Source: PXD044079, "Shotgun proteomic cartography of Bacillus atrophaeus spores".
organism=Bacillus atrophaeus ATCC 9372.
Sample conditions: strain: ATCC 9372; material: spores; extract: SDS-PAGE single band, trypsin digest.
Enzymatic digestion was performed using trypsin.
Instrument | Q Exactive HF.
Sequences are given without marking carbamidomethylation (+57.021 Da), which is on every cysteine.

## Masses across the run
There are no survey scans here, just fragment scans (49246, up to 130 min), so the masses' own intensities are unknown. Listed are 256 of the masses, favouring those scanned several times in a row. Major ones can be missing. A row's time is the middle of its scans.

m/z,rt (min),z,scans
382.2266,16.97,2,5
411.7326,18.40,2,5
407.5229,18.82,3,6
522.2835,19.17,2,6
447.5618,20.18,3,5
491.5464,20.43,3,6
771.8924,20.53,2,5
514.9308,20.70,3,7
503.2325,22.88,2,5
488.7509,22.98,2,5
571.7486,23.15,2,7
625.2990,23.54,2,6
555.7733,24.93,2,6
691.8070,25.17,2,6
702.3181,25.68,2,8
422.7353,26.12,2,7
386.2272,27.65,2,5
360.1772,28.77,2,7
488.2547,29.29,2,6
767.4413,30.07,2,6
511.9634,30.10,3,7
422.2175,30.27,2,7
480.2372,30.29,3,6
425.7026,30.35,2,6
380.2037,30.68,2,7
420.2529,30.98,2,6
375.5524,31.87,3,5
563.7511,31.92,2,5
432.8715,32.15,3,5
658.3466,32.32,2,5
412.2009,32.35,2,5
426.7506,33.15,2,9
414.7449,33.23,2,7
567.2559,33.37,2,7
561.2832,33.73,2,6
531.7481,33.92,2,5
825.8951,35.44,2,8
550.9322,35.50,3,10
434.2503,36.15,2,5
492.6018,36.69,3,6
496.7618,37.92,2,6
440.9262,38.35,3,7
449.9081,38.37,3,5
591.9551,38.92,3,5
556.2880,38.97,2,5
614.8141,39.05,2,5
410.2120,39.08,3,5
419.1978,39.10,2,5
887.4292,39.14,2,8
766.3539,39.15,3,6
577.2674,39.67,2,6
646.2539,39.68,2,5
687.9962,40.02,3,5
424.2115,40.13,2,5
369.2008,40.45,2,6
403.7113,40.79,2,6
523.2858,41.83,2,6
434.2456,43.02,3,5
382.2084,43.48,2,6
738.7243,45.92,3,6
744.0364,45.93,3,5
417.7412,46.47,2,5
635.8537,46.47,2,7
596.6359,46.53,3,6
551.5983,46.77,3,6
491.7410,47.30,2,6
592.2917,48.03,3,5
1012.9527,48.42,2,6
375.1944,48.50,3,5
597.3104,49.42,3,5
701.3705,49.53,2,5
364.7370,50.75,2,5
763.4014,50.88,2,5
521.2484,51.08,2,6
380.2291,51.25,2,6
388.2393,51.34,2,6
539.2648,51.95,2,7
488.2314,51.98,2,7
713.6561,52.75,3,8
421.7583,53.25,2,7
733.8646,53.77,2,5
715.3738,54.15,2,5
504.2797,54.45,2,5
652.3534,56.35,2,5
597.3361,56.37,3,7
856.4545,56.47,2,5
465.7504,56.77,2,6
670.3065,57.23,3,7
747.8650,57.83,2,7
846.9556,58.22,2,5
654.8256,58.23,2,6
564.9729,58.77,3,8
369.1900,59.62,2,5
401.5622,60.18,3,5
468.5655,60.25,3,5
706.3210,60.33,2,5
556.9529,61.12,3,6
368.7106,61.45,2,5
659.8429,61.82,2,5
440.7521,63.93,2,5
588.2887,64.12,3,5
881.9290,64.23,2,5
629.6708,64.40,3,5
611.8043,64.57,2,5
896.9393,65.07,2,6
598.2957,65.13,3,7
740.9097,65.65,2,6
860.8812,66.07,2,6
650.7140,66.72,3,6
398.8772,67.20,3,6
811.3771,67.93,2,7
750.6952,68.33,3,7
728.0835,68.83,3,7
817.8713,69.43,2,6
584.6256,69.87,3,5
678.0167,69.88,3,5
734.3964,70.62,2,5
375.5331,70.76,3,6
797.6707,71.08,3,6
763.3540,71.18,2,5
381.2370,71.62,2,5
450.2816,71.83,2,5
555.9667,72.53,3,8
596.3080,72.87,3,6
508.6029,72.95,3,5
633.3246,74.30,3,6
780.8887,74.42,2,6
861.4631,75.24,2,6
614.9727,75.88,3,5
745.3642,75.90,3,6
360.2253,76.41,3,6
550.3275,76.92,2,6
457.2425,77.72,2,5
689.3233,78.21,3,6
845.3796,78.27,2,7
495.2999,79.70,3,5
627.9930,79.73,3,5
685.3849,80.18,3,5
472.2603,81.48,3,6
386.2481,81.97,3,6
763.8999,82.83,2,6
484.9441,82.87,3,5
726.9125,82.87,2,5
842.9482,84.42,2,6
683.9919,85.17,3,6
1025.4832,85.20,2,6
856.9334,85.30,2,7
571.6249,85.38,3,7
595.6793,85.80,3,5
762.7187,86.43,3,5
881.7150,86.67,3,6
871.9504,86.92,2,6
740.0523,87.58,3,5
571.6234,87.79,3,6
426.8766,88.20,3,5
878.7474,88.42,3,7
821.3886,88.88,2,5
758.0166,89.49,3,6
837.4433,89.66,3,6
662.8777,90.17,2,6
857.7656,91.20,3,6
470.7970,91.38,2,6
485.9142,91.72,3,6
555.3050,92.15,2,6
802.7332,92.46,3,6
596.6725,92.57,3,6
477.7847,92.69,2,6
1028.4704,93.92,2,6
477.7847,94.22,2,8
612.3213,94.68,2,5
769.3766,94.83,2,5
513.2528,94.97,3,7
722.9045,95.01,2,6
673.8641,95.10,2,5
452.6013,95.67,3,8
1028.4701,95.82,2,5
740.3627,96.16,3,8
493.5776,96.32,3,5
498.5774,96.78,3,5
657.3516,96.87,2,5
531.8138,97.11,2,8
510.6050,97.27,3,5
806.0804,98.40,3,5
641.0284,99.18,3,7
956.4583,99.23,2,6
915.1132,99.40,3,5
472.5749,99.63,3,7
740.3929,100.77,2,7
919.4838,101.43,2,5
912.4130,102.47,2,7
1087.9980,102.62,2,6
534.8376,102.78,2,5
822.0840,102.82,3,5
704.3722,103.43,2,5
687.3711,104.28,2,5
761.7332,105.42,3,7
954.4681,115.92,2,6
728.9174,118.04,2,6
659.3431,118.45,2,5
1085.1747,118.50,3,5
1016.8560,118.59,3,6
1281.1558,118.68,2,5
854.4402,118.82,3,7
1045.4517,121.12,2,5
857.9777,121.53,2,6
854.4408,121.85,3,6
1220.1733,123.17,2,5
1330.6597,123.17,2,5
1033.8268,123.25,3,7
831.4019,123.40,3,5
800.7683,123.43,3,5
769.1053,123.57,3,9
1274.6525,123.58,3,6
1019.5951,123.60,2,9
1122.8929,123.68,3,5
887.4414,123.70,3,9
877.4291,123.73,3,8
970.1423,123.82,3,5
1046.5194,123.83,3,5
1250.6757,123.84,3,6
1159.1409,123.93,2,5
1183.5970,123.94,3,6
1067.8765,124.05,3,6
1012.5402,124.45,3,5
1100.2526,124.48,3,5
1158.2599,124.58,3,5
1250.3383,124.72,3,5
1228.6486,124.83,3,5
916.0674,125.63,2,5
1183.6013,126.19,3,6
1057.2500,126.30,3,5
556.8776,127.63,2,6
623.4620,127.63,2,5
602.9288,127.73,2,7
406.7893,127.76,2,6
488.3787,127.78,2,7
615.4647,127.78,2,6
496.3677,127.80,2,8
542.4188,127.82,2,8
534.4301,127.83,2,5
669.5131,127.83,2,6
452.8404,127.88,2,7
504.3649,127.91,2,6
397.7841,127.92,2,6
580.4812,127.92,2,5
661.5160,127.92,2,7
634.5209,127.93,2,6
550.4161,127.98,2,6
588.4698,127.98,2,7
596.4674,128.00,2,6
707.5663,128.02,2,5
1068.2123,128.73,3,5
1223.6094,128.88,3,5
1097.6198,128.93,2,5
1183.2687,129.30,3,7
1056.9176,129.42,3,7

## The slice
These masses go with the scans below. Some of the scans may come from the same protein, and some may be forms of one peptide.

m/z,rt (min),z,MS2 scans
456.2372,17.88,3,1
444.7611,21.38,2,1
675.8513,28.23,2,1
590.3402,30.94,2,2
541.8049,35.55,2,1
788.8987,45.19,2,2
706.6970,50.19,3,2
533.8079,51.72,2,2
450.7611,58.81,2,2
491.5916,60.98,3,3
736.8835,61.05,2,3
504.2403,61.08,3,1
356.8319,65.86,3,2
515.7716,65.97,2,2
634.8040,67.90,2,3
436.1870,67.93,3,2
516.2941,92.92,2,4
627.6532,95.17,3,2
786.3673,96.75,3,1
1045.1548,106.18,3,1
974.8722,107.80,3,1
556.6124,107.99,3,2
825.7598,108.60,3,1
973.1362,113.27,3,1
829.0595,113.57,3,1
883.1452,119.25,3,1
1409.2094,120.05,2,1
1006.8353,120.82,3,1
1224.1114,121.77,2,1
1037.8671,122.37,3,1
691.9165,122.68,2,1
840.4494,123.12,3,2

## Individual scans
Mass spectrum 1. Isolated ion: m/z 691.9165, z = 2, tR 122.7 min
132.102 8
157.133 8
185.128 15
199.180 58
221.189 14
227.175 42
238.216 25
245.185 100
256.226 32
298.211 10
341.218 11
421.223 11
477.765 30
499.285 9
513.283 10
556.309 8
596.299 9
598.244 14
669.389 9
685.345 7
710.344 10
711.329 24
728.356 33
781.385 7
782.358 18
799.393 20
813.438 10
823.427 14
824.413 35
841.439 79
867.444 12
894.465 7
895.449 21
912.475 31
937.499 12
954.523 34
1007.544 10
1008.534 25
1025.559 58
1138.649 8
Interpreted peaks:
- y1 +L, 132.102
- y2 +I, 245.185
- b2 +II, 227.175
- b3 +N, 341.218
- b8, 728.356
- b9 +L, 841.439
- b10 +I, 954.523
- b11 +A, 1025.559
- b12 +I, 1138.649
- b6-H2O, 596.299
- b8-H2O, 710.344
- b8-NH3, 711.329
- b9-H2O, 823.427
- b9-NH3, 824.413
- b10-NH3, 937.499
- b11-H2O, 1007.544
- b11-NH3, 1008.534
- a2, 199.180
- internal IA-CO, 157.133
- internal IA, 185.128
- internal LIA, 298.211
Peptide candidates:
* IINEGSGGLIAIIL (almost certain, 99%)
Protein: Stage IV sporulation protein A (BATR1942_09270, A0ABM5LYL6)

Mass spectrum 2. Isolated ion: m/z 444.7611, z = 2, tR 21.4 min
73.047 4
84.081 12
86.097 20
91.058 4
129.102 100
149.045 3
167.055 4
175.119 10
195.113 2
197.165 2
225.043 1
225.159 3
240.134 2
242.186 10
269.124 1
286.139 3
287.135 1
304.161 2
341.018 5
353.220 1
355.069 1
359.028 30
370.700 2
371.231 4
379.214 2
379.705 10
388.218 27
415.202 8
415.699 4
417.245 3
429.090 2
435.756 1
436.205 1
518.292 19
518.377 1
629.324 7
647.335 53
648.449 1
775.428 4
Interpreted peaks:
- y1 +R, 175.119
- y2 +E, 304.161
- y3 +L, 417.245
- y4 +T, 518.292
- y5 +E, 647.335
- y6 +K, 775.428
- y6^2+, 388.218
- b2 +LK, 242.186
- b3 +E, 371.231
- y2-NH3, 287.135
- y5-H2O, 629.324
- y6-H2O^2+, 379.214
- y6-NH3^2+, 379.705
- b2-NH3, 225.159
- b3-H2O, 353.220
- p-H2O^2+, 435.756
- immonium K-NH3, 84.081
- immonium L/I, 86.097
Peptide candidates:
* LKETLER (almost certain, 99%)
Protein: Stage IV sporulation protein A (BATR1942_09270, A0ABM5LYL6)

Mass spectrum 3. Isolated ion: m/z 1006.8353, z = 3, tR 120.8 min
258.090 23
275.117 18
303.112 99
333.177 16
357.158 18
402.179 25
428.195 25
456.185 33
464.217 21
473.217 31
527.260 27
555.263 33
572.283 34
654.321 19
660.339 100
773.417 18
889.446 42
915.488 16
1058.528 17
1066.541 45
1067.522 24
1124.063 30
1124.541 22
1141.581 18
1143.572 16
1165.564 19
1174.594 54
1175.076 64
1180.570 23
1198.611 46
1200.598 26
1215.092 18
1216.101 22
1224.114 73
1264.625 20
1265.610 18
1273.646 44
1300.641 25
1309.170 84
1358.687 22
Interpreted peaks: -
Peptide candidates: none found

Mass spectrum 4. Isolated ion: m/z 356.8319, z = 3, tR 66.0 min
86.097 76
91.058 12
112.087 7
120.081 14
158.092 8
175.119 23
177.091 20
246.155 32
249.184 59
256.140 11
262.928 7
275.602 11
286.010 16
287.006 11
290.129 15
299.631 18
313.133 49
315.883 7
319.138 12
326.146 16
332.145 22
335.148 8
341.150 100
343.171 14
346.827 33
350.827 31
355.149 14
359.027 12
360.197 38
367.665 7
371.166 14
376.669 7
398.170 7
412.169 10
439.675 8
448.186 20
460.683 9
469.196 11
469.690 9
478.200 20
Interpreted peaks:
- y1 +R, 175.119
- y2 +A, 246.155
- y3 +N, 360.197
- y7^3+, 290.129
- y8^2+ +S, 478.200
- y8^3+, 319.138
- y1-NH3, 158.092
- y3-NH3, 343.171
- y8-H2O^2+, 469.196
- y8-NH3^2+, 469.690
- p-H2O^3+, 350.827
- immonium L/I, 86.097
- immonium R-NH3, 112.087
Peptide candidates:
* LSLMPENAR plus a calcium ion in place of two protons (+37.947 Da), site not determined (highly likely, 90%)
Protein: Stage IV sporulation protein A (BATR1942_09270, A0ABM5LYL6)

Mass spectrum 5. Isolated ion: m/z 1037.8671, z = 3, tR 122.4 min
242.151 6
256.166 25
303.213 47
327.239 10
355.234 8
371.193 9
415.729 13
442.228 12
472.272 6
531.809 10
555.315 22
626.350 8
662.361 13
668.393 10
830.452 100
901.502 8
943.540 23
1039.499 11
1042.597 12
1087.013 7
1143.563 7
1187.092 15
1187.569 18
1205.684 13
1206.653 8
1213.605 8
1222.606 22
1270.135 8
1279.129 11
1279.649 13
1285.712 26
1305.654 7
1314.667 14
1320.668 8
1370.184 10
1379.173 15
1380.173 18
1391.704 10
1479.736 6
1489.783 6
Interpreted peaks:
- y2 +KR, 303.213
- y5 +PFD, 662.361
- y7 +PA, 830.452
- y7^2+, 415.729
- y8 +I, 943.540
- y8^2+, 472.272
- y9 +V, 1042.597
- y10 +Y, 1205.684
- y11 +D, 1320.668
- y19^2+, 1087.013
- y20^2+ +L, 1143.563
- y21^2+ +S, 1187.092
- y22^2+ +A, 1222.606
- y23^2+ +I, 1279.129
- y24^2+ +A, 1314.667
- y25^2+ +E, 1379.173
- b3 +IAA, 256.166
- b4 +V, 355.234
- b6 +EA, 555.315
- b7 +I, 668.393
- b14, 1391.704
- y22-H2O^2+, 1213.605
- y23-H2O^2+, 1270.135
- y24-H2O^2+, 1305.654
- y25-H2O^2+, 1370.184
- a4, 327.239
- internal AAV, 242.151
- internal AAVE, 371.193
Peptide candidates:
* IAAVEAIASLVSDEELSADYVIPAPFDKR and a sodium ion in place of a proton (+21.982 Da), position not fixed by the fragments (highly likely, 90%)
Protein: NADP-dependent malic enzyme (Conversion of malate into pyruvate) (BATR1942_12395, A0ABN3ZC88)

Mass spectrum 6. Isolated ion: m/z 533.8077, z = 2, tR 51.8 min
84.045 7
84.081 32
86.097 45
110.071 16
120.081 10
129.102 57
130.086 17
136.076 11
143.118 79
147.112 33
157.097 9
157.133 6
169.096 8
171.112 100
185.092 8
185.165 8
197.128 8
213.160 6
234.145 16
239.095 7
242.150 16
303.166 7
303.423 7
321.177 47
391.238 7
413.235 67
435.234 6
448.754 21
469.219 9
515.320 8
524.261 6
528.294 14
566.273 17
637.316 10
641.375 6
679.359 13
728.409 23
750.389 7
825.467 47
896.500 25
Interpreted peaks:
- y1 +K, 147.112
- y3 +MI, 391.238
- y4 +H, 528.294
- y5 +I, 641.375
- y6 +S, 728.409
- y7 +P, 825.467
- y7^2+, 413.235
- y8 +A, 896.500
- y8^2+, 448.754
- b2 +AV, 171.112
- b3 +A, 242.150
- y1-H2O, 129.102
- y1-NH3, 130.086
- a2, 143.118
- internal PS-CO, 157.097
- internal AP, 169.096
- internal PS, 185.092
- internal PSIH, 435.234
- internal SIHM, 469.219
- internal PSIHM, 566.273
- internal PSIHMI, 679.359
- immonium K-NH3, 84.081
- immonium L/I, 86.097
- immonium H, 110.071
Peptide candidates:
* AVAPSIHMIK (almost certain, 99%)
Protein: Stage IV sporulation protein A (BATR1942_09270, A0ABM5LYL6)

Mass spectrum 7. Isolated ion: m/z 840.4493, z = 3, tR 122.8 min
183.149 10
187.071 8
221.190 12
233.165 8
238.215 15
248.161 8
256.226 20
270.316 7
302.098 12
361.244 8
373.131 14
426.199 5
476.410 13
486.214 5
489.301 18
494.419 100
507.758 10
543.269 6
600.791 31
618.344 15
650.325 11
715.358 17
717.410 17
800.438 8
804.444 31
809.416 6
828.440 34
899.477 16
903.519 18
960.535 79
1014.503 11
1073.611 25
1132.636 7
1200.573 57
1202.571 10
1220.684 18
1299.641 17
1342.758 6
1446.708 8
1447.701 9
Interpreted peaks:
- y2 +TK, 248.161
- y3 +L, 361.244
- y5 +GA, 489.301
- y6 +E, 618.344
- y7 +V, 717.410
- y8 +S, 804.444
- y9 +V, 903.519
- y10 +G, 960.535
- y11 +I, 1073.611
- y12 +F, 1220.684
- b7, 715.358
- b8 +I, 828.440
- b9 +A, 899.477
- b10 +D, 1014.503
- b10^2+, 507.758
- b11^2+ +A, 543.269
- b12 +D, 1200.573
- b12^2+, 600.791
- b13 +V, 1299.641
- b13^2+, 650.325
- b14 +F, 1446.708
- internal AD, 187.071
- internal DAD, 302.098
- b14 isotope, 1447.701
Peptide candidates:
* DGSLKDVIADADVFIGVSVEGALTK (almost certain, 99%)
Protein: NADP-dependent malic enzyme (Conversion of malate into pyruvate) (BATR1942_12395, A0ABN3ZC88)

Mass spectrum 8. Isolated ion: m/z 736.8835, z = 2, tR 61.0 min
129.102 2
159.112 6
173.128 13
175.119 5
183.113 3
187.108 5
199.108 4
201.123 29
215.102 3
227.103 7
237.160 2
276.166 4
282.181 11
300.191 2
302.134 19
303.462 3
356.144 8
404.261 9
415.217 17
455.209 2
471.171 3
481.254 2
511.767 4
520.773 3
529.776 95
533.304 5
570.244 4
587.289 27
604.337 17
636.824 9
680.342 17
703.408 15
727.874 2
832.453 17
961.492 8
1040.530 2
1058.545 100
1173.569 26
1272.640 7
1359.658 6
Interpreted peaks:
- y1 +R, 175.119
- y2 +T, 276.166
- y3 +K, 404.261
- y4 +E, 533.304
- y5 +A, 604.337
- y6 +V, 703.408
- y7 +E, 832.453
- y8 +E, 961.492
- y8^2+, 481.254
- y9 +P, 1058.545
- y9^2+, 529.776
- y10 +D, 1173.569
- y10^2+, 587.289
- y11 +V, 1272.640
- y11^2+, 636.824
- y12^2+ +S, 680.342
- b2 +IS, 201.123
- b3 +V, 300.191
- b4 +D, 415.217
- y9-H2O, 1040.530
- y9-H2O^2+, 520.773
- b2-H2O, 183.113
- b3-H2O, 282.181
- a2, 173.128
- p-H2O^2+, 727.874
- internal SV-CO, 159.112
- internal SV, 187.108
- internal PE-CO, 199.108
- internal VD, 215.102
- internal PE, 227.103
- internal SVD, 302.134
- internal PEE, 356.144
- internal DPEE, 471.171
Peptide candidates:
* ISVDPEEVAEKTR (almost certain, 99%)
Protein: NADP-dependent malic enzyme (Conversion of malate into pyruvate) (BATR1942_12395, A0ABN3ZC88)

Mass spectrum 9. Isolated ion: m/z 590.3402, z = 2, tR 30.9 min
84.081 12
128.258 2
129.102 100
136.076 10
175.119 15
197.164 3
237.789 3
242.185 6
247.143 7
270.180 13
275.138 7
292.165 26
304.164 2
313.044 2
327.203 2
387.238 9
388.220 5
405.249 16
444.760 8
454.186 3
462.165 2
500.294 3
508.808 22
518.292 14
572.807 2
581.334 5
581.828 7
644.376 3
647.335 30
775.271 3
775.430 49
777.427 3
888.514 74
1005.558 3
Relative to scan 2, this peptide measures about 291.16 Da heavier. Shared peaks include that scan's y1, y2, y4, y5, y6 and y6^2+.
Interpreted peaks:
- y1 +R, 175.119
- y2 +E, 304.164
- y4 +TL, 518.292
- y5 +E, 647.335
- y6 +K, 775.430
- y6^2+, 388.220
- y7 +L, 888.514
- y7^2+, 444.760
- y8^2+ +K, 508.808
- b2 +YK, 292.165
- b3 +L, 405.249
- b8, 1005.558
- y8-NH3^2+, 500.294
- b2-NH3, 275.138
- b3-H2O, 387.238
- b5-H2O, 644.376
- p-H2O^2+, 581.334
- p-NH3^2+, 581.828
- internal KL, 242.185
- immonium K-NH3, 84.081
- immonium Y, 136.076
Peptide candidates:
* YKLKETLER (almost certain, 99%)
Protein: Stage IV sporulation protein A (BATR1942_09270, A0ABM5LYL6)

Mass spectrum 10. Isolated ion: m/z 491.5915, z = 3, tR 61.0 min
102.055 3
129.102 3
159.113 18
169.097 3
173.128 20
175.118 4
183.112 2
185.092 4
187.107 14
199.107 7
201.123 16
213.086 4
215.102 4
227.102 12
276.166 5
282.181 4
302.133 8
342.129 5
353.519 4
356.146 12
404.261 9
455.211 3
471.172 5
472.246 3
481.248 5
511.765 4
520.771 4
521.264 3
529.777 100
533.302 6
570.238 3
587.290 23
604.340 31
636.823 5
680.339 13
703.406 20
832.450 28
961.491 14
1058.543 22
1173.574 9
Same neutral mass as scan 8, in a different charge state and at about the same time. Shared peaks include scan 8's y8, y8^2+, y9, y9^2+, y10, y10^2+, y11^2+ and y12^2+.
Interpreted peaks:
- y1 +R, 175.118
- y2 +T, 276.166
- y3 +K, 404.261
- y4 +E, 533.302
- y5 +A, 604.340
- y6 +V, 703.406
- y7 +E, 832.450
- y8 +E, 961.491
- y8^2+, 481.248
- y9 +P, 1058.543
- y9^2+, 529.777
- y10 +D, 1173.574
- y10^2+, 587.290
- y11^2+ +V, 636.823
- y12^2+ +S, 680.339
- b2 +IS, 201.123
- y8-H2O^2+, 472.246
- y9-H2O^2+, 520.771
- y9-NH3^2+, 521.264
- b2-H2O, 183.112
- b3-H2O, 282.181
- a2, 173.128
- internal SV-CO, 159.113
- internal SV-H2O, 169.097
- internal DP-CO, 185.092
- internal SV, 187.107
- internal PE-CO, 199.107
- internal DP, 213.086
- internal VD, 215.102
- internal PE, 227.102
- internal SVD, 302.133
- internal DPE, 342.129
- internal PEE, 356.146
- internal PEEV, 455.211
- internal DPEE, 471.172
- immonium E, 102.055
Peptide candidates:
* ISVDPEEVAEKTR (almost certain, 99%)
Protein: NADP-dependent malic enzyme (Conversion of malate into pyruvate) (BATR1942_12395, A0ABN3ZC88)

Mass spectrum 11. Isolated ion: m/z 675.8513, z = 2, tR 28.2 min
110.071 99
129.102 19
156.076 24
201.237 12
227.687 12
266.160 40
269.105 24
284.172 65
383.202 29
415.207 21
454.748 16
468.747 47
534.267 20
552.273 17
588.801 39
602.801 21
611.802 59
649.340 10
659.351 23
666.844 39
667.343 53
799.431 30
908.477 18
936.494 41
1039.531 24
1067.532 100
Interpreted peaks:
- y2 +HK, 284.172
- y3 +M, 415.207
- y4 +H, 552.273
- b7, 799.431
- b8 +H, 936.494
- b8^2+, 468.747
- b9 +M, 1067.532
- b9^2+, 534.267
- b10^2+ +H, 602.801
- y1-H2O, 129.102
- y2-H2O, 266.160
- a9, 1039.531
- p-H2O^2+, 666.844
- p-NH3^2+, 667.343
- internal HM, 269.105
- immonium H, 110.071
Peptide candidates:
* SLREEALHMHK (highly likely, 90%)
Protein: NADP-dependent malic enzyme (Conversion of malate into pyruvate) (BATR1942_12395, A0ABN3ZC88)

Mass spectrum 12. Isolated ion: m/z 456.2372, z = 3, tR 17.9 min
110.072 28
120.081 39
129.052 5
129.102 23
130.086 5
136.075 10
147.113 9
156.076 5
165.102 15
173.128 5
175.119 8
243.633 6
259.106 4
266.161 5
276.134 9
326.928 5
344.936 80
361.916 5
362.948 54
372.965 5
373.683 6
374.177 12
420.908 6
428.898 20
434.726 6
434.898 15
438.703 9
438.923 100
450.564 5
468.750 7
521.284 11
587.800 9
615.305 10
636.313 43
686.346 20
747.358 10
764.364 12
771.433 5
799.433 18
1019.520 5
Interpreted peaks:
- y1 +K, 147.113
- b4^2+, 243.633
- b5 +E, 615.305
- b6 +A, 686.346
- b7 +L, 799.433
- b8^2+ +H, 468.750
- y1-H2O, 129.102
- y1-NH3, 130.086
- y2-H2O, 266.161
- b9-CH4SO, 1019.520
- a2, 173.128
- a7, 771.433
- p-CH4SO^3+, 434.898
- p-NH3^3+, 450.564
- immonium H, 110.072
Peptide candidates:
* SLREEALHM(+15.99)HK (almost certain, 99%)
Protein: NADP-dependent malic enzyme (Conversion of malate into pyruvate) (BATR1942_12395, A0ABN3ZC88)

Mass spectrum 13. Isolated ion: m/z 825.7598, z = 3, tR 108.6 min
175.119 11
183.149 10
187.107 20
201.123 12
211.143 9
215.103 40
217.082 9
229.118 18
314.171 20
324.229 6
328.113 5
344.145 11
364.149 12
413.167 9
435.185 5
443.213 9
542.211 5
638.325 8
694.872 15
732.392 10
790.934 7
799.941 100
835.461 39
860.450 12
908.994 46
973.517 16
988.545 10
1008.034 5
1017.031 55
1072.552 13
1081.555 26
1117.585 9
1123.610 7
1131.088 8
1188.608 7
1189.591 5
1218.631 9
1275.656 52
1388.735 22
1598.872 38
Interpreted peaks:
- y1 +R, 175.119
- y6, 732.392
- y7 +Q, 860.450
- y8 +K, 988.545
- y9 +E, 1117.585
- y10 +T, 1218.631
- y11 +G, 1275.656
- y11^2+, 638.325
- y12 +I, 1388.735
- y12^2+, 694.872
- y14 +PI, 1598.872
- y14^2+, 799.941
- y15^2+ +A, 835.461
- y16^2+ +F, 908.994
- y17^2+ +E, 973.517
- y18^2+ +S, 1017.031
- y19^2+ +E, 1081.555
- y20^2+ +V, 1131.088
- y21^2+ +D, 1188.608
- b2 +VD, 215.103
- b3 +V, 314.171
- b4 +E, 443.213
- y14-H2O^2+, 790.934
- y18-H2O^2+, 1008.034
- y19-H2O^2+, 1072.552
- a2, 187.107
- internal PI-CO, 183.149
- internal VE-CO, 201.123
- internal PI, 211.143
- internal ES, 217.082
- internal VE, 229.118
- internal PII, 324.229
- internal DVE, 344.145
- internal SEF, 364.149
- internal SEFA, 435.185
Peptide candidates:
* VDVESEFAPIIGTEKQSEELVR (almost certain, 99%)
Protein: Stage IV sporulation protein A (BATR1942_09270, A0ABM5LYL6)

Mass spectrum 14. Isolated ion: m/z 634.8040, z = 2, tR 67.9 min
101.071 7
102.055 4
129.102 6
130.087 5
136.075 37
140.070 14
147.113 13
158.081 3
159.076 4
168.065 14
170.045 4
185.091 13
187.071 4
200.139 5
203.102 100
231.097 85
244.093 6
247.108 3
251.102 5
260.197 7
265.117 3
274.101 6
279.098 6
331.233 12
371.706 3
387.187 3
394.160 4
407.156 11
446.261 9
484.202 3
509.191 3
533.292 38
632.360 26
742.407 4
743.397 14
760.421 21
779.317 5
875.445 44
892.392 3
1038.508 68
Interpreted peaks:
- y1 +K, 147.113
- y2 +L, 260.197
- y3 +A, 331.233
- y4 +D, 446.261
- y5 +S, 533.292
- y6 +V, 632.360
- y7 +Q, 760.421
- y8 +D, 875.445
- y9 +Y, 1038.508
- b2 +TE, 231.097
- b3 +Y, 394.160
- b4 +D, 509.191
- y1-H2O, 129.102
- y1-NH3, 130.087
- y7-H2O, 742.407
- y7-NH3, 743.397
- y7-H2O^2+, 371.706
- a2, 203.102
- internal DA-CO, 159.076
- internal DA, 187.071
- internal DQ, 244.093
- internal YD-CO, 251.102
- internal SDA, 274.101
- internal YD, 279.098
- internal SDAL, 387.187
- internal YDQ, 407.156
- immonium Q, 101.071
- immonium E, 102.055
- immonium Y, 136.075
Peptide candidates:
* TEYDQVSDALK (almost certain, 99%)
Protein: Stage IV sporulation protein A (BATR1942_09270, A0ABM5LYL6)

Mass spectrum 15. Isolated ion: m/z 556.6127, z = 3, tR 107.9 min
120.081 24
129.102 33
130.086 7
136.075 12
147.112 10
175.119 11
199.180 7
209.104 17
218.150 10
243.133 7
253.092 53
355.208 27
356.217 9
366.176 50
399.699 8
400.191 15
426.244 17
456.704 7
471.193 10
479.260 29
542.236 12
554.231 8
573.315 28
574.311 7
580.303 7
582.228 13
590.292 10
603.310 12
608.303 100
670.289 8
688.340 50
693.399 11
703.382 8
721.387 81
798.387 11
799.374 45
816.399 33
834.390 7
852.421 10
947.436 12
Interpreted peaks:
- y1 +K, 147.112
- y2 +A, 218.150
- y3 +H, 355.208
- y4 +A, 426.244
- y5 +F, 573.315
- y6 +D, 688.340
- y7 +Q, 816.399
- y8 +M, 947.436
- b2 +DH, 253.092
- b3 +L, 366.176
- b4 +L, 479.260
- b5 +E, 608.303
- b6 +L, 721.387
- b7 +M, 852.421
- y1-H2O, 129.102
- y1-NH3, 130.086
- y7-H2O, 798.387
- y7-NH3, 799.374
- y7-H2O^2+, 399.699
- y7-NH3^2+, 400.191
- b5-H2O, 590.292
- b6-H2O, 703.382
- internal AH, 209.104
- internal LE, 243.133
- internal LLE, 356.217
- immonium F, 120.081
Peptide candidates:
* DHLLELMQDFAHAK (almost certain, 99%)
Protein: Stage IV sporulation protein A (BATR1942_09270, A0ABM5LYL6)

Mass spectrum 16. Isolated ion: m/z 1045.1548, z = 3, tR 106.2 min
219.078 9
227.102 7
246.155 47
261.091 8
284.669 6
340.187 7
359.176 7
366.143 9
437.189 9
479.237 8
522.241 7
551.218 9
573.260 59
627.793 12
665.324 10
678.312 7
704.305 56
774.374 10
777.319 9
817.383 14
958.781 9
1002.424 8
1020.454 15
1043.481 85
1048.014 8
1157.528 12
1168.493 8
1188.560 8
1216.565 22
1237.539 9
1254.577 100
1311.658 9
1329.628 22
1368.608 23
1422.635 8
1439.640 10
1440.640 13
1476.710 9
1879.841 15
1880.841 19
Interpreted peaks:
- y2 +AR, 246.155
- y5 +PDD, 573.260
- y6 +M, 704.305
- y7 +I, 817.383
- y9 +PE, 1043.481
- y9^2+, 522.241
- y10 +N, 1157.528
- y11 +P, 1254.577
- y11^2+, 627.793
- y12 +N, 1368.608
- y13 +A, 1439.640
- b2 +EM, 261.091
- b7, 777.319
- b9 +KD, 1020.454
- b11 +PV, 1216.565
- b12 +I, 1329.628
- b12^2+, 665.324
- b13 +F, 1476.710
- b14^2+ +A, 774.374
- b17 +M(+15.99)AN, 1879.841
- y11-NH3, 1237.539
- y13-NH3, 1422.635
- b9-H2O, 1002.424
- b12-H2O, 1311.658
- internal SM, 219.078
- internal PE, 227.102
- internal PEI, 340.187
- internal FAM(+15.99), 366.143
- y13 isotope, 1440.640
- b17 isotope, 1880.841
Peptide candidates:
* EMVQSMAKDPVIFAM(+15.99)ANPNPEIMPDDAR (almost certain, 99%)
Protein: NADP-dependent malic enzyme (Conversion of malate into pyruvate) (BATR1942_12395, A0ABN3ZC88)

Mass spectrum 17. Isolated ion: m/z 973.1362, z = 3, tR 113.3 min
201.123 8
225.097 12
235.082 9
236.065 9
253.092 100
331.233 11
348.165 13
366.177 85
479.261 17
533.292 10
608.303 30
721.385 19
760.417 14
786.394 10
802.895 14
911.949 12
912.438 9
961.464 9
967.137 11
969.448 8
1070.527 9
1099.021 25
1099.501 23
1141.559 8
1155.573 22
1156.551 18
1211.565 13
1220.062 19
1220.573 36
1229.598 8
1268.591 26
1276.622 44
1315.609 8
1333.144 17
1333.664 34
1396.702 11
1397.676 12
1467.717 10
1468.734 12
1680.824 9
Against scan 15, this peptide measures about 1249.57 Da heavier. Shared peaks include scan 15's b2, b3, b4, b5 and b6. Shifted by that mass: scan 15's y1 to 1396.702 (y12 here), y2 to 1467.717 (y13 here).
Interpreted peaks:
- y3 +ALK, 331.233
- y5 +SD, 533.292
- y7 +QV, 760.417
- y11, 1268.591
- y12 +K, 1396.702
- y13 +A, 1467.717
- y14^2+ +H, 802.895
- y16^2+ +FA, 911.949
- y17^2+ +D, 969.448
- y19^2+ +MQ, 1099.021
- y20^2+ +L, 1155.573
- y21^2+ +E, 1220.062
- y22^2+ +L, 1276.622
- y23^2+ +L, 1333.144
- b2 +DH, 253.092
- b3 +L, 366.177
- b4 +L, 479.261
- b5 +E, 608.303
- b6 +L, 721.385
- y21-NH3^2+, 1211.565
- b2-H2O, 235.082
- b3-H2O, 348.165
- a2, 225.097
- p-H2O^3+, 967.137
- y21^2+ isotope, 1220.573
Peptide candidates:
* DHLLELMQDFAHAKTEYDQVSDALK (almost certain, 99%)
Protein: Stage IV sporulation protein A (BATR1942_09270, A0ABM5LYL6)

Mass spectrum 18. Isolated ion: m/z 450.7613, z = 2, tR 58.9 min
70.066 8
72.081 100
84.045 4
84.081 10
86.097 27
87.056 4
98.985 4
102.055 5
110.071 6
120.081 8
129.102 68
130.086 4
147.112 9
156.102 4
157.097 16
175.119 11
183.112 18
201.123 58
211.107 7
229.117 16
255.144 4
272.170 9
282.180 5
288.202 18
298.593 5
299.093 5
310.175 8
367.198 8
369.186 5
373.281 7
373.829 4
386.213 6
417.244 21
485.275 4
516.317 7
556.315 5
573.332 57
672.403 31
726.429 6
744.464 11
Interpreted peaks:
- y1 +R, 175.119
- y2 +I, 288.202
- y3 +E, 417.244
- y4 +V, 516.317
- y5 +G, 573.332
- y6 +V, 672.403
- b2 +EV, 229.117
- y5-NH3, 556.315
- b2-H2O, 211.107
- b3-H2O, 310.175
- b4-H2O, 367.198
- a1, 102.055
- a2, 201.123
- internal VG-CO, 129.102
- internal VG, 157.097
- immonium V, 72.081
- immonium E-H2O, 84.045
- immonium L/I, 86.097
Peptide candidates:
* EVVGVEIR (almost certain, 99%)
Protein: Stage IV sporulation protein A (BATR1942_09270, A0ABM5LYL6)

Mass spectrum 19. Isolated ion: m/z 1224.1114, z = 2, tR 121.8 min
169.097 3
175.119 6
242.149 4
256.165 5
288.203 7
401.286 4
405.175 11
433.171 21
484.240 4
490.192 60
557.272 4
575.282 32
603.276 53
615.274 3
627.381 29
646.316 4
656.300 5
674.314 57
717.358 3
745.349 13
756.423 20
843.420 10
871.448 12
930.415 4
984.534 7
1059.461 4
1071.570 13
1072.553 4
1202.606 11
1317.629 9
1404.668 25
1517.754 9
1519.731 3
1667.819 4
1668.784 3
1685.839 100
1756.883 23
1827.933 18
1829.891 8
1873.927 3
Interpreted peaks:
- y1 +R, 175.119
- y2 +I, 288.203
- y3 +I, 401.286
- y5 +PE, 627.381
- y6 +E, 756.423
- y7 +D, 871.448
- y8 +L, 984.534
- y9 +S, 1071.570
- y10 +M, 1202.606
- y11 +D, 1317.629
- y12 +S, 1404.668
- y13 +L, 1517.754
- y15 +PA, 1685.839
- y15^2+, 843.420
- y16 +A, 1756.883
- y15-H2O, 1667.819
- b4-NH3, 433.171
- b5-NH3, 490.192
- b6-NH3, 603.276
- b7-NH3, 674.314
- b8-NH3, 745.349
- internal AP, 169.097
- internal GIA, 242.149
- internal IAA, 256.165
- internal PALSD, 484.240
Peptide candidates:
* QTGYGIAAPALSDMSLDEPEIIR (almost certain, 99%)
Protein: Stage IV sporulation protein A (BATR1942_09270, A0ABM5LYL6)

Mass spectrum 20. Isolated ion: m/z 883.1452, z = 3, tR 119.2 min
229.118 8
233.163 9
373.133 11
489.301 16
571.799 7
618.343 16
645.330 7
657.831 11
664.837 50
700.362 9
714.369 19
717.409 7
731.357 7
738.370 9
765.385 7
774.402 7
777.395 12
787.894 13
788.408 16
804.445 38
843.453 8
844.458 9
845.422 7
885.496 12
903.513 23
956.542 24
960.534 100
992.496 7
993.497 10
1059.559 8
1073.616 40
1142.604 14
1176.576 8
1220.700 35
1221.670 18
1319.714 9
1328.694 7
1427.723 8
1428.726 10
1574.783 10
Against scan 7, this peptide measures about 128.09 Da heavier. Shared peaks include that scan's y5, y6, y7, y8, y9, y10, y11 and y12. Moved by the same mass, divided by the ion's charge: that scan's b7 to 843.453 (b8 here), b8 to 956.542 (b9 here), b10 to 1142.604 (b11 here), b10^2+ to 571.799 (b11^2+ here), b12^2+ to 664.837 (b13^2+ here).
Interpreted peaks:
- y5, 489.301
- y6 +E, 618.343
- y7 +V, 717.409
- y8 +S, 804.445
- y9 +V, 903.513
- y10 +G, 960.534
- y11 +I, 1073.616
- y12 +F, 1220.700
- b8, 843.453
- b9 +I, 956.542
- b11 +AD, 1142.604
- b11^2+, 571.799
- b13^2+ +AD, 664.837
- b14 +V, 1427.723
- b14^2+, 714.369
- b15 +F, 1574.783
- b15^2+, 787.894
- b16^2+ +I, 844.458
- y9-H2O, 885.496
- internal VE, 229.118
- internal ADAD, 373.133
- b14 isotope, 1428.726
Peptide candidates:
* KDGSLKDVIADADVFIGVSVEGALTK (highly likely, 90%)
Protein: NADP-dependent malic enzyme (Conversion of malate into pyruvate) (BATR1942_12395, A0ABN3ZC88)

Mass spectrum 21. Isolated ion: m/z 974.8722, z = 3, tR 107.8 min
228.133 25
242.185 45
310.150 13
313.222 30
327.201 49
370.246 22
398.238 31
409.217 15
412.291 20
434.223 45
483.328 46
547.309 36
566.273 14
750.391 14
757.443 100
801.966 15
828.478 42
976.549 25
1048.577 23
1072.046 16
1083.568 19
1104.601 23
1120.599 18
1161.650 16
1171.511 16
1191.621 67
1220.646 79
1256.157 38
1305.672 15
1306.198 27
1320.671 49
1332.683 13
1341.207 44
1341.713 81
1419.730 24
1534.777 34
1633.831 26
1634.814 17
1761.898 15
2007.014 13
Interpreted peaks:
- y4, 434.223
- y5 +I, 547.309
- y7 +PI, 757.443
- y8 +A, 828.478
- y10 +EF, 1104.601
- y11 +S, 1191.621
- y12 +E, 1320.671
- y13 +V, 1419.730
- y14 +D, 1534.777
- y15 +V, 1633.831
- y16 +K, 1761.898
- y19^2+ +HMI, 1072.046
- y22^2+ +PSI, 1220.646
- y23^2+ +A, 1256.157
- y24^2+ +V, 1305.672
- y25^2+ +A, 1341.207
- b2 +LK, 242.185
- b3 +A, 313.222
- b4 +V, 412.291
- b5 +A, 483.328
- b10, 1048.577
- b15^2+, 801.966
- b20^2+, 1083.568
- y25-NH3^2+, 1332.683
- internal KAVA, 370.246
- internal PSIHM, 566.273
- y25^2+ isotope, 1341.713
Peptide candidates:
* LKAVAPSIHMIKVDVESEFAPIIGTEK (almost certain, 99%)
Protein: Stage IV sporulation protein A (BATR1942_09270, A0ABM5LYL6)

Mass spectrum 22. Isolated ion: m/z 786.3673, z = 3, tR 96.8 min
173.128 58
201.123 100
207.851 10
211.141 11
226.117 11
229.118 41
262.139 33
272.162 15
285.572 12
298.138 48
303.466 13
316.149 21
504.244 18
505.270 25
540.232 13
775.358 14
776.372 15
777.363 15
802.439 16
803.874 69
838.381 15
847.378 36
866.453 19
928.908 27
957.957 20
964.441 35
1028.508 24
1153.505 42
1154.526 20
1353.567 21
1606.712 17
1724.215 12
Interpreted peaks:
- y2 +DK, 262.139
- y4 +YD, 540.232
- y9, 1153.505
- y14, 1606.712
- y14^2+, 803.874
- y15^2+ +S, 847.378
- y16^2+ +Y, 928.908
- y17^2+ +A, 964.441
- b2 +DL, 229.118
- b3 +S, 316.149
- y15-H2O^2+, 838.381
- b3-H2O, 298.138
- a2, 201.123
- internal SLA, 272.162
Peptide candidates:
* DLSLAYSPGVAEPCKDIYDDK picked at isotope +1 (highly likely, 90%)
Protein: NADP-dependent malic enzyme (Conversion of malate into pyruvate) (BATR1942_12395, A0ABN3ZC88)

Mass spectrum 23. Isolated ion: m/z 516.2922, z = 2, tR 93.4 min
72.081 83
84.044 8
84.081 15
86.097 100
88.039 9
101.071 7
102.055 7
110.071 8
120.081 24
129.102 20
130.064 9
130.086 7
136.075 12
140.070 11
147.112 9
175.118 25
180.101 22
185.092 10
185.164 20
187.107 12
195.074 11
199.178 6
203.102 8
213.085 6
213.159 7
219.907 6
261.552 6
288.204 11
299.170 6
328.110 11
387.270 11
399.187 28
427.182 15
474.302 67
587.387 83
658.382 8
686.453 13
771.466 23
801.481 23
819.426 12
Interpreted peaks:
- y1 +R, 175.118
- y2 +L, 288.204
- y3 +V, 387.270
- y4 +S, 474.302
- y5 +L, 587.387
- y6 +V, 686.453
- y7 +D, 801.481
- b2-H2O, 213.085
- b3-H2O, 328.110
- b4-H2O, 427.182
- a1, 102.055
- a2, 203.102
- internal VL-CO, 185.164
- internal SV, 187.107
- internal VL, 213.159
- immonium V, 72.081
- immonium E-H2O, 84.044
- immonium L/I, 86.097
- immonium D, 88.039
Peptide candidates:
* ETDVLSVLR (almost certain, 99%)
Protein: Stage IV sporulation protein A (BATR1942_09270, A0ABM5LYL6)

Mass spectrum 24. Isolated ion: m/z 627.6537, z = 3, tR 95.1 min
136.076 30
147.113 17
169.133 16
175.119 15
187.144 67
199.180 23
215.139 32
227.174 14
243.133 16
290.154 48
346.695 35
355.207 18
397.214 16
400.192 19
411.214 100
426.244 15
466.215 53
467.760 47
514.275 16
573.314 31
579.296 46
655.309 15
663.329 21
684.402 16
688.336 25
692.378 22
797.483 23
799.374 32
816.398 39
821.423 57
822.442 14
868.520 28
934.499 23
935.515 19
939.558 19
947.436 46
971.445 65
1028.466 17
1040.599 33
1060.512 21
Compared with scan 15, this peptide measures about 213.12 Da heavier. Recurring here: scan 15's y1, y3, y4, y5, y6, y7 and y8. Shifted by that mass: scan 15's b2 to 466.215 (b4 here), b3 to 579.296 (b5 here), b4 to 692.378 (b6 here), b5 to 821.423 (b7 here), b6 to 934.499 (b8 here).
Interpreted peaks:
- y1 +K, 147.113
- y3 +HA, 355.207
- y4 +A, 426.244
- y5 +F, 573.314
- y6 +D, 688.336
- y7 +Q, 816.398
- y8 +M, 947.436
- y9 +L, 1060.512
- b4, 466.215
- b5 +L, 579.296
- b5^2+, 290.154
- b6 +L, 692.378
- b6^2+, 346.695
- b7 +E, 821.423
- b7^2+, 411.214
- b8 +L, 934.499
- b8^2+, 467.760
- y7-NH3, 799.374
- y7-NH3^2+, 400.192
- internal LL-CO, 199.180
- internal LE-CO, 215.139
- internal LL, 227.174
- internal LE, 243.133
Peptide candidates:
* GRDHLLELMQDFAHAK (almost certain, 99%)
Protein: Stage IV sporulation protein A (BATR1942_09270, A0ABM5LYL6)

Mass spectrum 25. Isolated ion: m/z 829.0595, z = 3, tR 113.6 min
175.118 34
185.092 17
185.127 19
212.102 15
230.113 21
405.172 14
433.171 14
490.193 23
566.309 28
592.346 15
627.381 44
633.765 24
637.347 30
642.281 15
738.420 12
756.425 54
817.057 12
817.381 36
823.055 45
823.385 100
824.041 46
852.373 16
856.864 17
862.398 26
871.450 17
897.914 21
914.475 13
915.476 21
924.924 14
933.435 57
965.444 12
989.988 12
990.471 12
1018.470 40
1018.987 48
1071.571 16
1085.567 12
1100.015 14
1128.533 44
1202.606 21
Relative to scan 19, this peptide measures about 37.95 Da heavier. Recurring here: scan 19's y1, y5, y6, y7, y9 and y10. Moved by the same mass, divided by the ion's charge: that scan's y15^2+ to 862.398.
Interpreted peaks:
- y1 +R, 175.118
- y5, 627.381
- y6 +E, 756.425
- y7 +D, 871.450
- y9 +SL, 1071.571
- y10 +M, 1202.606
- y15^2+, 862.398
- y16^2+ +A, 897.914
- y17^2+ +A, 933.435
- y20^2+ +YGI, 1100.015
- y21^2+ +G, 1128.533
- b2 +QT, 230.113
- y6-H2O, 738.420
- y17-NH3^2+, 924.924
- b2-H2O, 212.102
- b4-NH3, 433.171
- b5-NH3, 490.193
- p-H2O^3+, 823.055
- p-NH3^3+, 823.385
- internal IA, 185.127
Peptide candidates:
* QTGYGIAAPALSDMSLDEPEIIR + a calcium ion in place of two protons (+37.947 Da) (site open) (highly likely, 90%)
Protein: Stage IV sporulation protein A (BATR1942_09270, A0ABM5LYL6)

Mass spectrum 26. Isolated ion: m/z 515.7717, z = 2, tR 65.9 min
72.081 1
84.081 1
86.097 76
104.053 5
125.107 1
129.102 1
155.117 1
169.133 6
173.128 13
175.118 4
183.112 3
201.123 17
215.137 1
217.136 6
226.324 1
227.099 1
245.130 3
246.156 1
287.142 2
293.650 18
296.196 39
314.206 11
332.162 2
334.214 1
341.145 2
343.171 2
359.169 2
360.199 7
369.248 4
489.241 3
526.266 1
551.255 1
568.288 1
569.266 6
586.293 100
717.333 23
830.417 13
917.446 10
Against scan 4, this peptide measures about 37.95 Da lighter. The peaks in common include scan 4's y1, y2 and y3.
Interpreted peaks:
- y1 +R, 175.118
- y2 +A, 246.156
- y3 +N, 360.199
- y4 +E, 489.241
- y5 +P, 586.293
- y5^2+, 293.650
- y6 +M, 717.333
- y6^2+, 359.169
- y7 +L, 830.417
- y8 +S, 917.446
- b2 +LS, 201.123
- b3 +L, 314.206
- y3-NH3, 343.171
- y5-H2O, 568.288
- y5-NH3, 569.266
- b2-H2O, 183.112
- b3-H2O, 296.196
- a2, 173.128
- internal LM-CO, 217.136
- internal LM, 245.130
- internal SLM, 332.162
- internal PEN, 341.145
- immonium L/I, 86.097
- immonium M, 104.053
Peptide candidates:
* LSLMPENAR (almost certain, 99%)
Protein: Stage IV sporulation protein A (BATR1942_09270, A0ABM5LYL6)

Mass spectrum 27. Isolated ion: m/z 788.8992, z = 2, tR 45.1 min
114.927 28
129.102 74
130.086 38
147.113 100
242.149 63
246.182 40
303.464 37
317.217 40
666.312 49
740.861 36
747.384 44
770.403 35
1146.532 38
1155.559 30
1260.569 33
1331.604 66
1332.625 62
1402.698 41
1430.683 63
Interpreted peaks:
- y1 +K, 147.113
- y2 +V, 246.182
- y3 +A, 317.217
- b3 +GAI, 242.149
- b7, 747.384
- b11, 1146.532
- b12 +N, 1260.569
- b13 +A, 1331.604
- b13^2+, 666.312
- b14 +V, 1430.683
- y1-H2O, 129.102
- y1-NH3, 130.086
- y11-NH3, 1155.559
Peptide candidates:
* GAIYEGRPNGMNAVK (highly likely, 90%)
Protein: NADP-dependent malic enzyme (Conversion of malate into pyruvate) (BATR1942_12395, A0ABN3ZC88)

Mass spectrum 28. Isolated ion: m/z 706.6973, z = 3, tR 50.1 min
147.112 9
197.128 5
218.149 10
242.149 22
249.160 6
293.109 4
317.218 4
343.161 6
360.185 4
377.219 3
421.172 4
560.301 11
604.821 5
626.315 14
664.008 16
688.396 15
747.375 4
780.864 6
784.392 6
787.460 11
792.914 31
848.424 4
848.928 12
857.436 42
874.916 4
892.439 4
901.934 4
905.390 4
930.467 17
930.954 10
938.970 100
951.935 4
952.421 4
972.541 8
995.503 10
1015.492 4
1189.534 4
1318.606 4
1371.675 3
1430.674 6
Compared with scan 27, this peptide measures about 541.29 Da heavier. The peaks in common include scan 27's b3, b7, b14 and y1. Moved by the same mass: scan 27's y2 to 787.460 (y7 here).
Interpreted peaks:
- y1 +K, 147.112
- y2 +A, 218.149
- y3 +V, 317.218
- y5 +NE, 560.301
- y6 +K, 688.396
- y7 +V, 787.460
- y9 +NA, 972.541
- y15^2+, 792.914
- y16^2+ +E, 857.436
- y17^2+ +Y, 938.970
- y17^3+, 626.315
- y18^2+ +I, 995.503
- y18^3+, 664.008
- b3 +GAI, 242.149
- b7, 747.375
- b10 +PNG, 1015.492
- b14, 1430.674
- y16-H2O^2+, 848.424
- y16-NH3^2+, 848.928
- internal NEV, 343.161
Peptide candidates:
* GAIYEGRPNGMNAVKNEVAK (almost certain, 99%)
Protein: NADP-dependent malic enzyme (Conversion of malate into pyruvate) (BATR1942_12395, A0ABN3ZC88)

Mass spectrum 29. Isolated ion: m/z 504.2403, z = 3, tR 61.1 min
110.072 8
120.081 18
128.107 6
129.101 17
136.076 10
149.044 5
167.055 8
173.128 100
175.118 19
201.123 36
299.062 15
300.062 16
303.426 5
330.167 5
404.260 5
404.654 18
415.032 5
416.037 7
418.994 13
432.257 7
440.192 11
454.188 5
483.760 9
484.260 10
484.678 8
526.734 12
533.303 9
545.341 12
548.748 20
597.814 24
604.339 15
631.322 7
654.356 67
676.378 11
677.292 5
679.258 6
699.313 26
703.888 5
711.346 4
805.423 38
Against scan 10, the neutral mass is about 37.95 Da heavier. The peaks in common include that scan's b2, y1, y3, y4 and y5. Moved by the same mass, divided by the ion's charge: that scan's y9^2+ to 548.748, y12^2+ to 699.313.
Interpreted peaks:
- y1 +R, 175.118
- y3 +KT, 404.260
- y4 +E, 533.303
- y5 +A, 604.339
- y9^2+, 548.748
- y12^2+ +SVD, 699.313
- b2 +IS, 201.123
- b6, 679.258
- a2, 173.128
Peptide candidates:
* ISVDPEEVAEKTR with a calcium ion in place of two protons (+37.947 Da); the site is not settled (highly likely, 90%)
Protein: NADP-dependent malic enzyme (Conversion of malate into pyruvate) (BATR1942_12395, A0ABN3ZC88)

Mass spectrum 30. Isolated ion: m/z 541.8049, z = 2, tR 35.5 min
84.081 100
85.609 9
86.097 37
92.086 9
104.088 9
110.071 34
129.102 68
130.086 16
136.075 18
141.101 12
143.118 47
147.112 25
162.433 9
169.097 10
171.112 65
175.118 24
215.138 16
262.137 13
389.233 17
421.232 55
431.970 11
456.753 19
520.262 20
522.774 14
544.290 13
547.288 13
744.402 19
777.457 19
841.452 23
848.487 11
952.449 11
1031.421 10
Relative to scan 6, this peptide measures about 15.99 Da heavier. The peaks in common include that scan's b2 and y1. Shifted by that mass, divided by the ion's charge: that scan's y4 to 544.290, y6 to 744.402, y7 to 841.452, y7^2+ to 421.232, y8^2+ to 456.753.
Interpreted peaks:
- y1 +K, 147.112
- y4 +HM(+15.99)I, 544.290
- y6 +SI, 744.402
- y7 +P, 841.452
- y7^2+, 421.232
- y8^2+ +A, 456.753
- b2 +AV, 171.112
- y1-H2O, 129.102
- y1-NH3, 130.086
- y7-CH4SO, 777.457
- y7-CH4SO^2+, 389.233
- a2, 143.118
- internal AP-CO, 141.101
- internal AP, 169.097
- immonium K-NH3, 84.081
- immonium L/I, 86.097
- immonium H, 110.071
Peptide candidates:
* AVAPSIHM(+15.99)IK (almost certain, 99%)
Protein: Stage IV sporulation protein A (BATR1942_09270, A0ABM5LYL6)

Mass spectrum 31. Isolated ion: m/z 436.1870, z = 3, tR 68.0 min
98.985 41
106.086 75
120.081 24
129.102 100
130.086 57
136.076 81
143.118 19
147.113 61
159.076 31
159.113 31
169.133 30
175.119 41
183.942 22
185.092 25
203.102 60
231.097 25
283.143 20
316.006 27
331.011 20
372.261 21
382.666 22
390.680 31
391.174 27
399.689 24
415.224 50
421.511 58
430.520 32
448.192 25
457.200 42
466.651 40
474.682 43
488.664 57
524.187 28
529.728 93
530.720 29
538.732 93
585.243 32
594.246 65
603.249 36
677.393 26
Interpreted peaks:
- y1 +K, 147.113
- y7^2+, 399.689
- y8^2+ +D, 457.200
- y9^2+ +Y, 538.732
- y10^2+ +E, 603.249
- b2 +TE, 231.097
- y1-H2O, 129.102
- y1-NH3, 130.086
- y7-H2O^2+, 390.680
- y7-NH3^2+, 391.174
- y8-H2O^2+, 448.192
- y9-H2O^2+, 529.728
- y10-H2O^2+, 594.246
- a2, 203.102
- immonium Y, 136.076
Peptide candidates:
* TEYDQVSDALK plus a calcium ion in place of two protons (+37.947 Da), site not determined (highly likely, 90%)
Protein: Stage IV sporulation protein A (BATR1942_09270, A0ABM5LYL6)

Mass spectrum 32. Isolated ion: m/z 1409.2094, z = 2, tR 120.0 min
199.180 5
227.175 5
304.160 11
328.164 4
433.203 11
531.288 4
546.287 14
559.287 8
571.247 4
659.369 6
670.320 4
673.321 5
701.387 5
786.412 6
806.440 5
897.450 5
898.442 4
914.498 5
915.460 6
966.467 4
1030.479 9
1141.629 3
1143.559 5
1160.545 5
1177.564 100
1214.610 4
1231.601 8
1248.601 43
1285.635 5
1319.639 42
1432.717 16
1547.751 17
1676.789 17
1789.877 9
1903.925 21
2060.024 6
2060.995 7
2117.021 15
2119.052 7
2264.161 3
Interpreted peaks:
- y2 +ER, 304.160
- y3 +E, 433.203
- y4 +I, 546.287
- y5 +I, 659.369
- y6 +F, 806.440
- y7 +C, 966.467
- y9 +PN, 1177.564
- y10 +A, 1248.601
- y11 +A, 1319.639
- y12 +I, 1432.717
- y13 +D, 1547.751
- y14 +E, 1676.789
- y15 +L, 1789.877
- y16 +N, 1903.925
- y18 +GV, 2060.024
- y19 +G, 2117.021
- y22^2+ +PTF, 1231.601
- b2 +LL, 227.175
- b6, 701.387
- b9 +GGV, 914.498
- b11 +NL, 1141.629
- y9-NH3, 1160.545
- a2, 199.180
- internal PTFGGV, 559.287
Peptide candidates:
* LLEPTFGGVNLEDIAAPNCFIIEER (almost certain, 99%)
Protein: NADP-dependent malic enzyme (Conversion of malate into pyruvate) (BATR1942_12395, A0ABN3ZC88)

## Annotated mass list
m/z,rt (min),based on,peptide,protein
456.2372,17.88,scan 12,SLREEALHM(+15.99)HK,NADP-dependent malic enzyme (Conversion of malate into pyruvate) (A0ABN3ZC88)
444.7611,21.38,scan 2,LKETLER,Stage IV sporulation protein A (A0ABM5LYL6)
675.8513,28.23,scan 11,SLREEALHMHK,NADP-dependent malic enzyme (Conversion of malate into pyruvate) (A0ABN3ZC88)
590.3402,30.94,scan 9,YKLKETLER,Stage IV sporulation protein A (A0ABM5LYL6)
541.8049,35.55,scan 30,AVAPSIHM(+15.99)IK,Stage IV sporulation protein A (A0ABM5LYL6)
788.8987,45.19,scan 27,GAIYEGRPNGMNAVK,NADP-dependent malic enzyme (Conversion of malate into pyruvate) (A0ABN3ZC88)
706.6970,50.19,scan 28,GAIYEGRPNGMNAVKNEVAK,NADP-dependent malic enzyme (Conversion of malate into pyruvate) (A0ABN3ZC88)
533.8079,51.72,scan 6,AVAPSIHMIK,Stage IV sporulation protein A (A0ABM5LYL6)
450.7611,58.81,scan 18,EVVGVEIR,Stage IV sporulation protein A (A0ABM5LYL6)
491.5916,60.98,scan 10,ISVDPEEVAEKTR,NADP-dependent malic enzyme (Conversion of malate into pyruvate) (A0ABN3ZC88)
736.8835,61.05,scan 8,ISVDPEEVAEKTR,NADP-dependent malic enzyme (Conversion of malate into pyruvate) (A0ABN3ZC88)
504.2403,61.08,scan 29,ISVDPEEVAEKTR with a calcium ion in place of two protons (+37.947 Da); the site is not settled,NADP-dependent malic enzyme (Conversion of malate into pyruvate) (A0ABN3ZC88)
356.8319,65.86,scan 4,"LSLMPENAR plus a calcium ion in place of two protons (+37.947 Da), site not determined",Stage IV sporulation protein A (A0ABM5LYL6)
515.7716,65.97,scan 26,LSLMPENAR,Stage IV sporulation protein A (A0ABM5LYL6)
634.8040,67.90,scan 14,TEYDQVSDALK,Stage IV sporulation protein A (A0ABM5LYL6)
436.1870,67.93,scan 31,TEYDQVSDALK + a calcium ion in place of two protons (+37.947 Da) (site open),Stage IV sporulation protein A (A0ABM5LYL6)
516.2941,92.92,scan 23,ETDVLSVLR,Stage IV sporulation protein A (A0ABM5LYL6)
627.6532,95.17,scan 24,GRDHLLELMQDFAHAK,Stage IV sporulation protein A (A0ABM5LYL6)
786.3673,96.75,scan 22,DLSLAYSPGVAEPCKDIYDDK picked at isotope +1,NADP-dependent malic enzyme (Conversion of malate into pyruvate) (A0ABN3ZC88)
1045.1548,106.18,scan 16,EMVQSMAKDPVIFAM(+15.99)ANPNPEIMPDDAR,NADP-dependent malic enzyme (Conversion of malate into pyruvate) (A0ABN3ZC88)
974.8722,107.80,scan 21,LKAVAPSIHMIKVDVESEFAPIIGTEK,Stage IV sporulation protein A (A0ABM5LYL6)
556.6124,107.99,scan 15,DHLLELMQDFAHAK,Stage IV sporulation protein A (A0ABM5LYL6)
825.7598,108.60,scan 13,VDVESEFAPIIGTEKQSEELVR,Stage IV sporulation protein A (A0ABM5LYL6)
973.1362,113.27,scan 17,DHLLELMQDFAHAKTEYDQVSDALK,Stage IV sporulation protein A (A0ABM5LYL6)
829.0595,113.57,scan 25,QTGYGIAAPALSDMSLDEPEIIR with a calcium ion in place of two protons (+37.947 Da) (unlocalised),Stage IV sporulation protein A (A0ABM5LYL6)
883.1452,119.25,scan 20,KDGSLKDVIADADVFIGVSVEGALTK,NADP-dependent malic enzyme (Conversion of malate into pyruvate) (A0ABN3ZC88)
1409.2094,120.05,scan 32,LLEPTFGGVNLEDIAAPNCFIIEER,NADP-dependent malic enzyme (Conversion of malate into pyruvate) (A0ABN3ZC88)
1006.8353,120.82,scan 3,unknown,-
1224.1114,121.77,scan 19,QTGYGIAAPALSDMSLDEPEIIR,Stage IV sporulation protein A (A0ABM5LYL6)
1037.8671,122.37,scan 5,"IAAVEAIASLVSDEELSADYVIPAPFDKR, carrying a sodium ion in place of a proton (+21.982 Da) at an undetermined site",NADP-dependent malic enzyme (Conversion of malate into pyruvate) (A0ABN3ZC88)
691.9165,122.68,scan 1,IINEGSGGLIAIIL,Stage IV sporulation protein A (A0ABM5LYL6)
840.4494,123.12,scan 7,DGSLKDVIADADVFIGVSVEGALTK,NADP-dependent malic enzyme (Conversion of malate into pyruvate) (A0ABN3ZC88)

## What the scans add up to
- Scans 1, 2, 4, 6, 9, 13, 14, 15, 17, 18, 19, 21, 23, 24, 25, 26, 30 and 31: 14 peptides of Stage IV sporulation protein A (BATR1942_09270, A0ABM5LYL6). These scans cover residues 222-230, 324-358, 362-384, 393-426 and 461-492 of its 492 residues.
- Scans 5, 7, 8, 10, 11, 12, 16, 20, 22, 27, 28, 29 and 32: 10 peptides of NADP-dependent malic enzyme (Conversion of malate into pyruvate) (BATR1942_12395, A0ABN3ZC88). These scans cover residues 2-12, 31-51, 122-146, 218-237, 244-297, 342-370 and 391-403 of its 410 residues.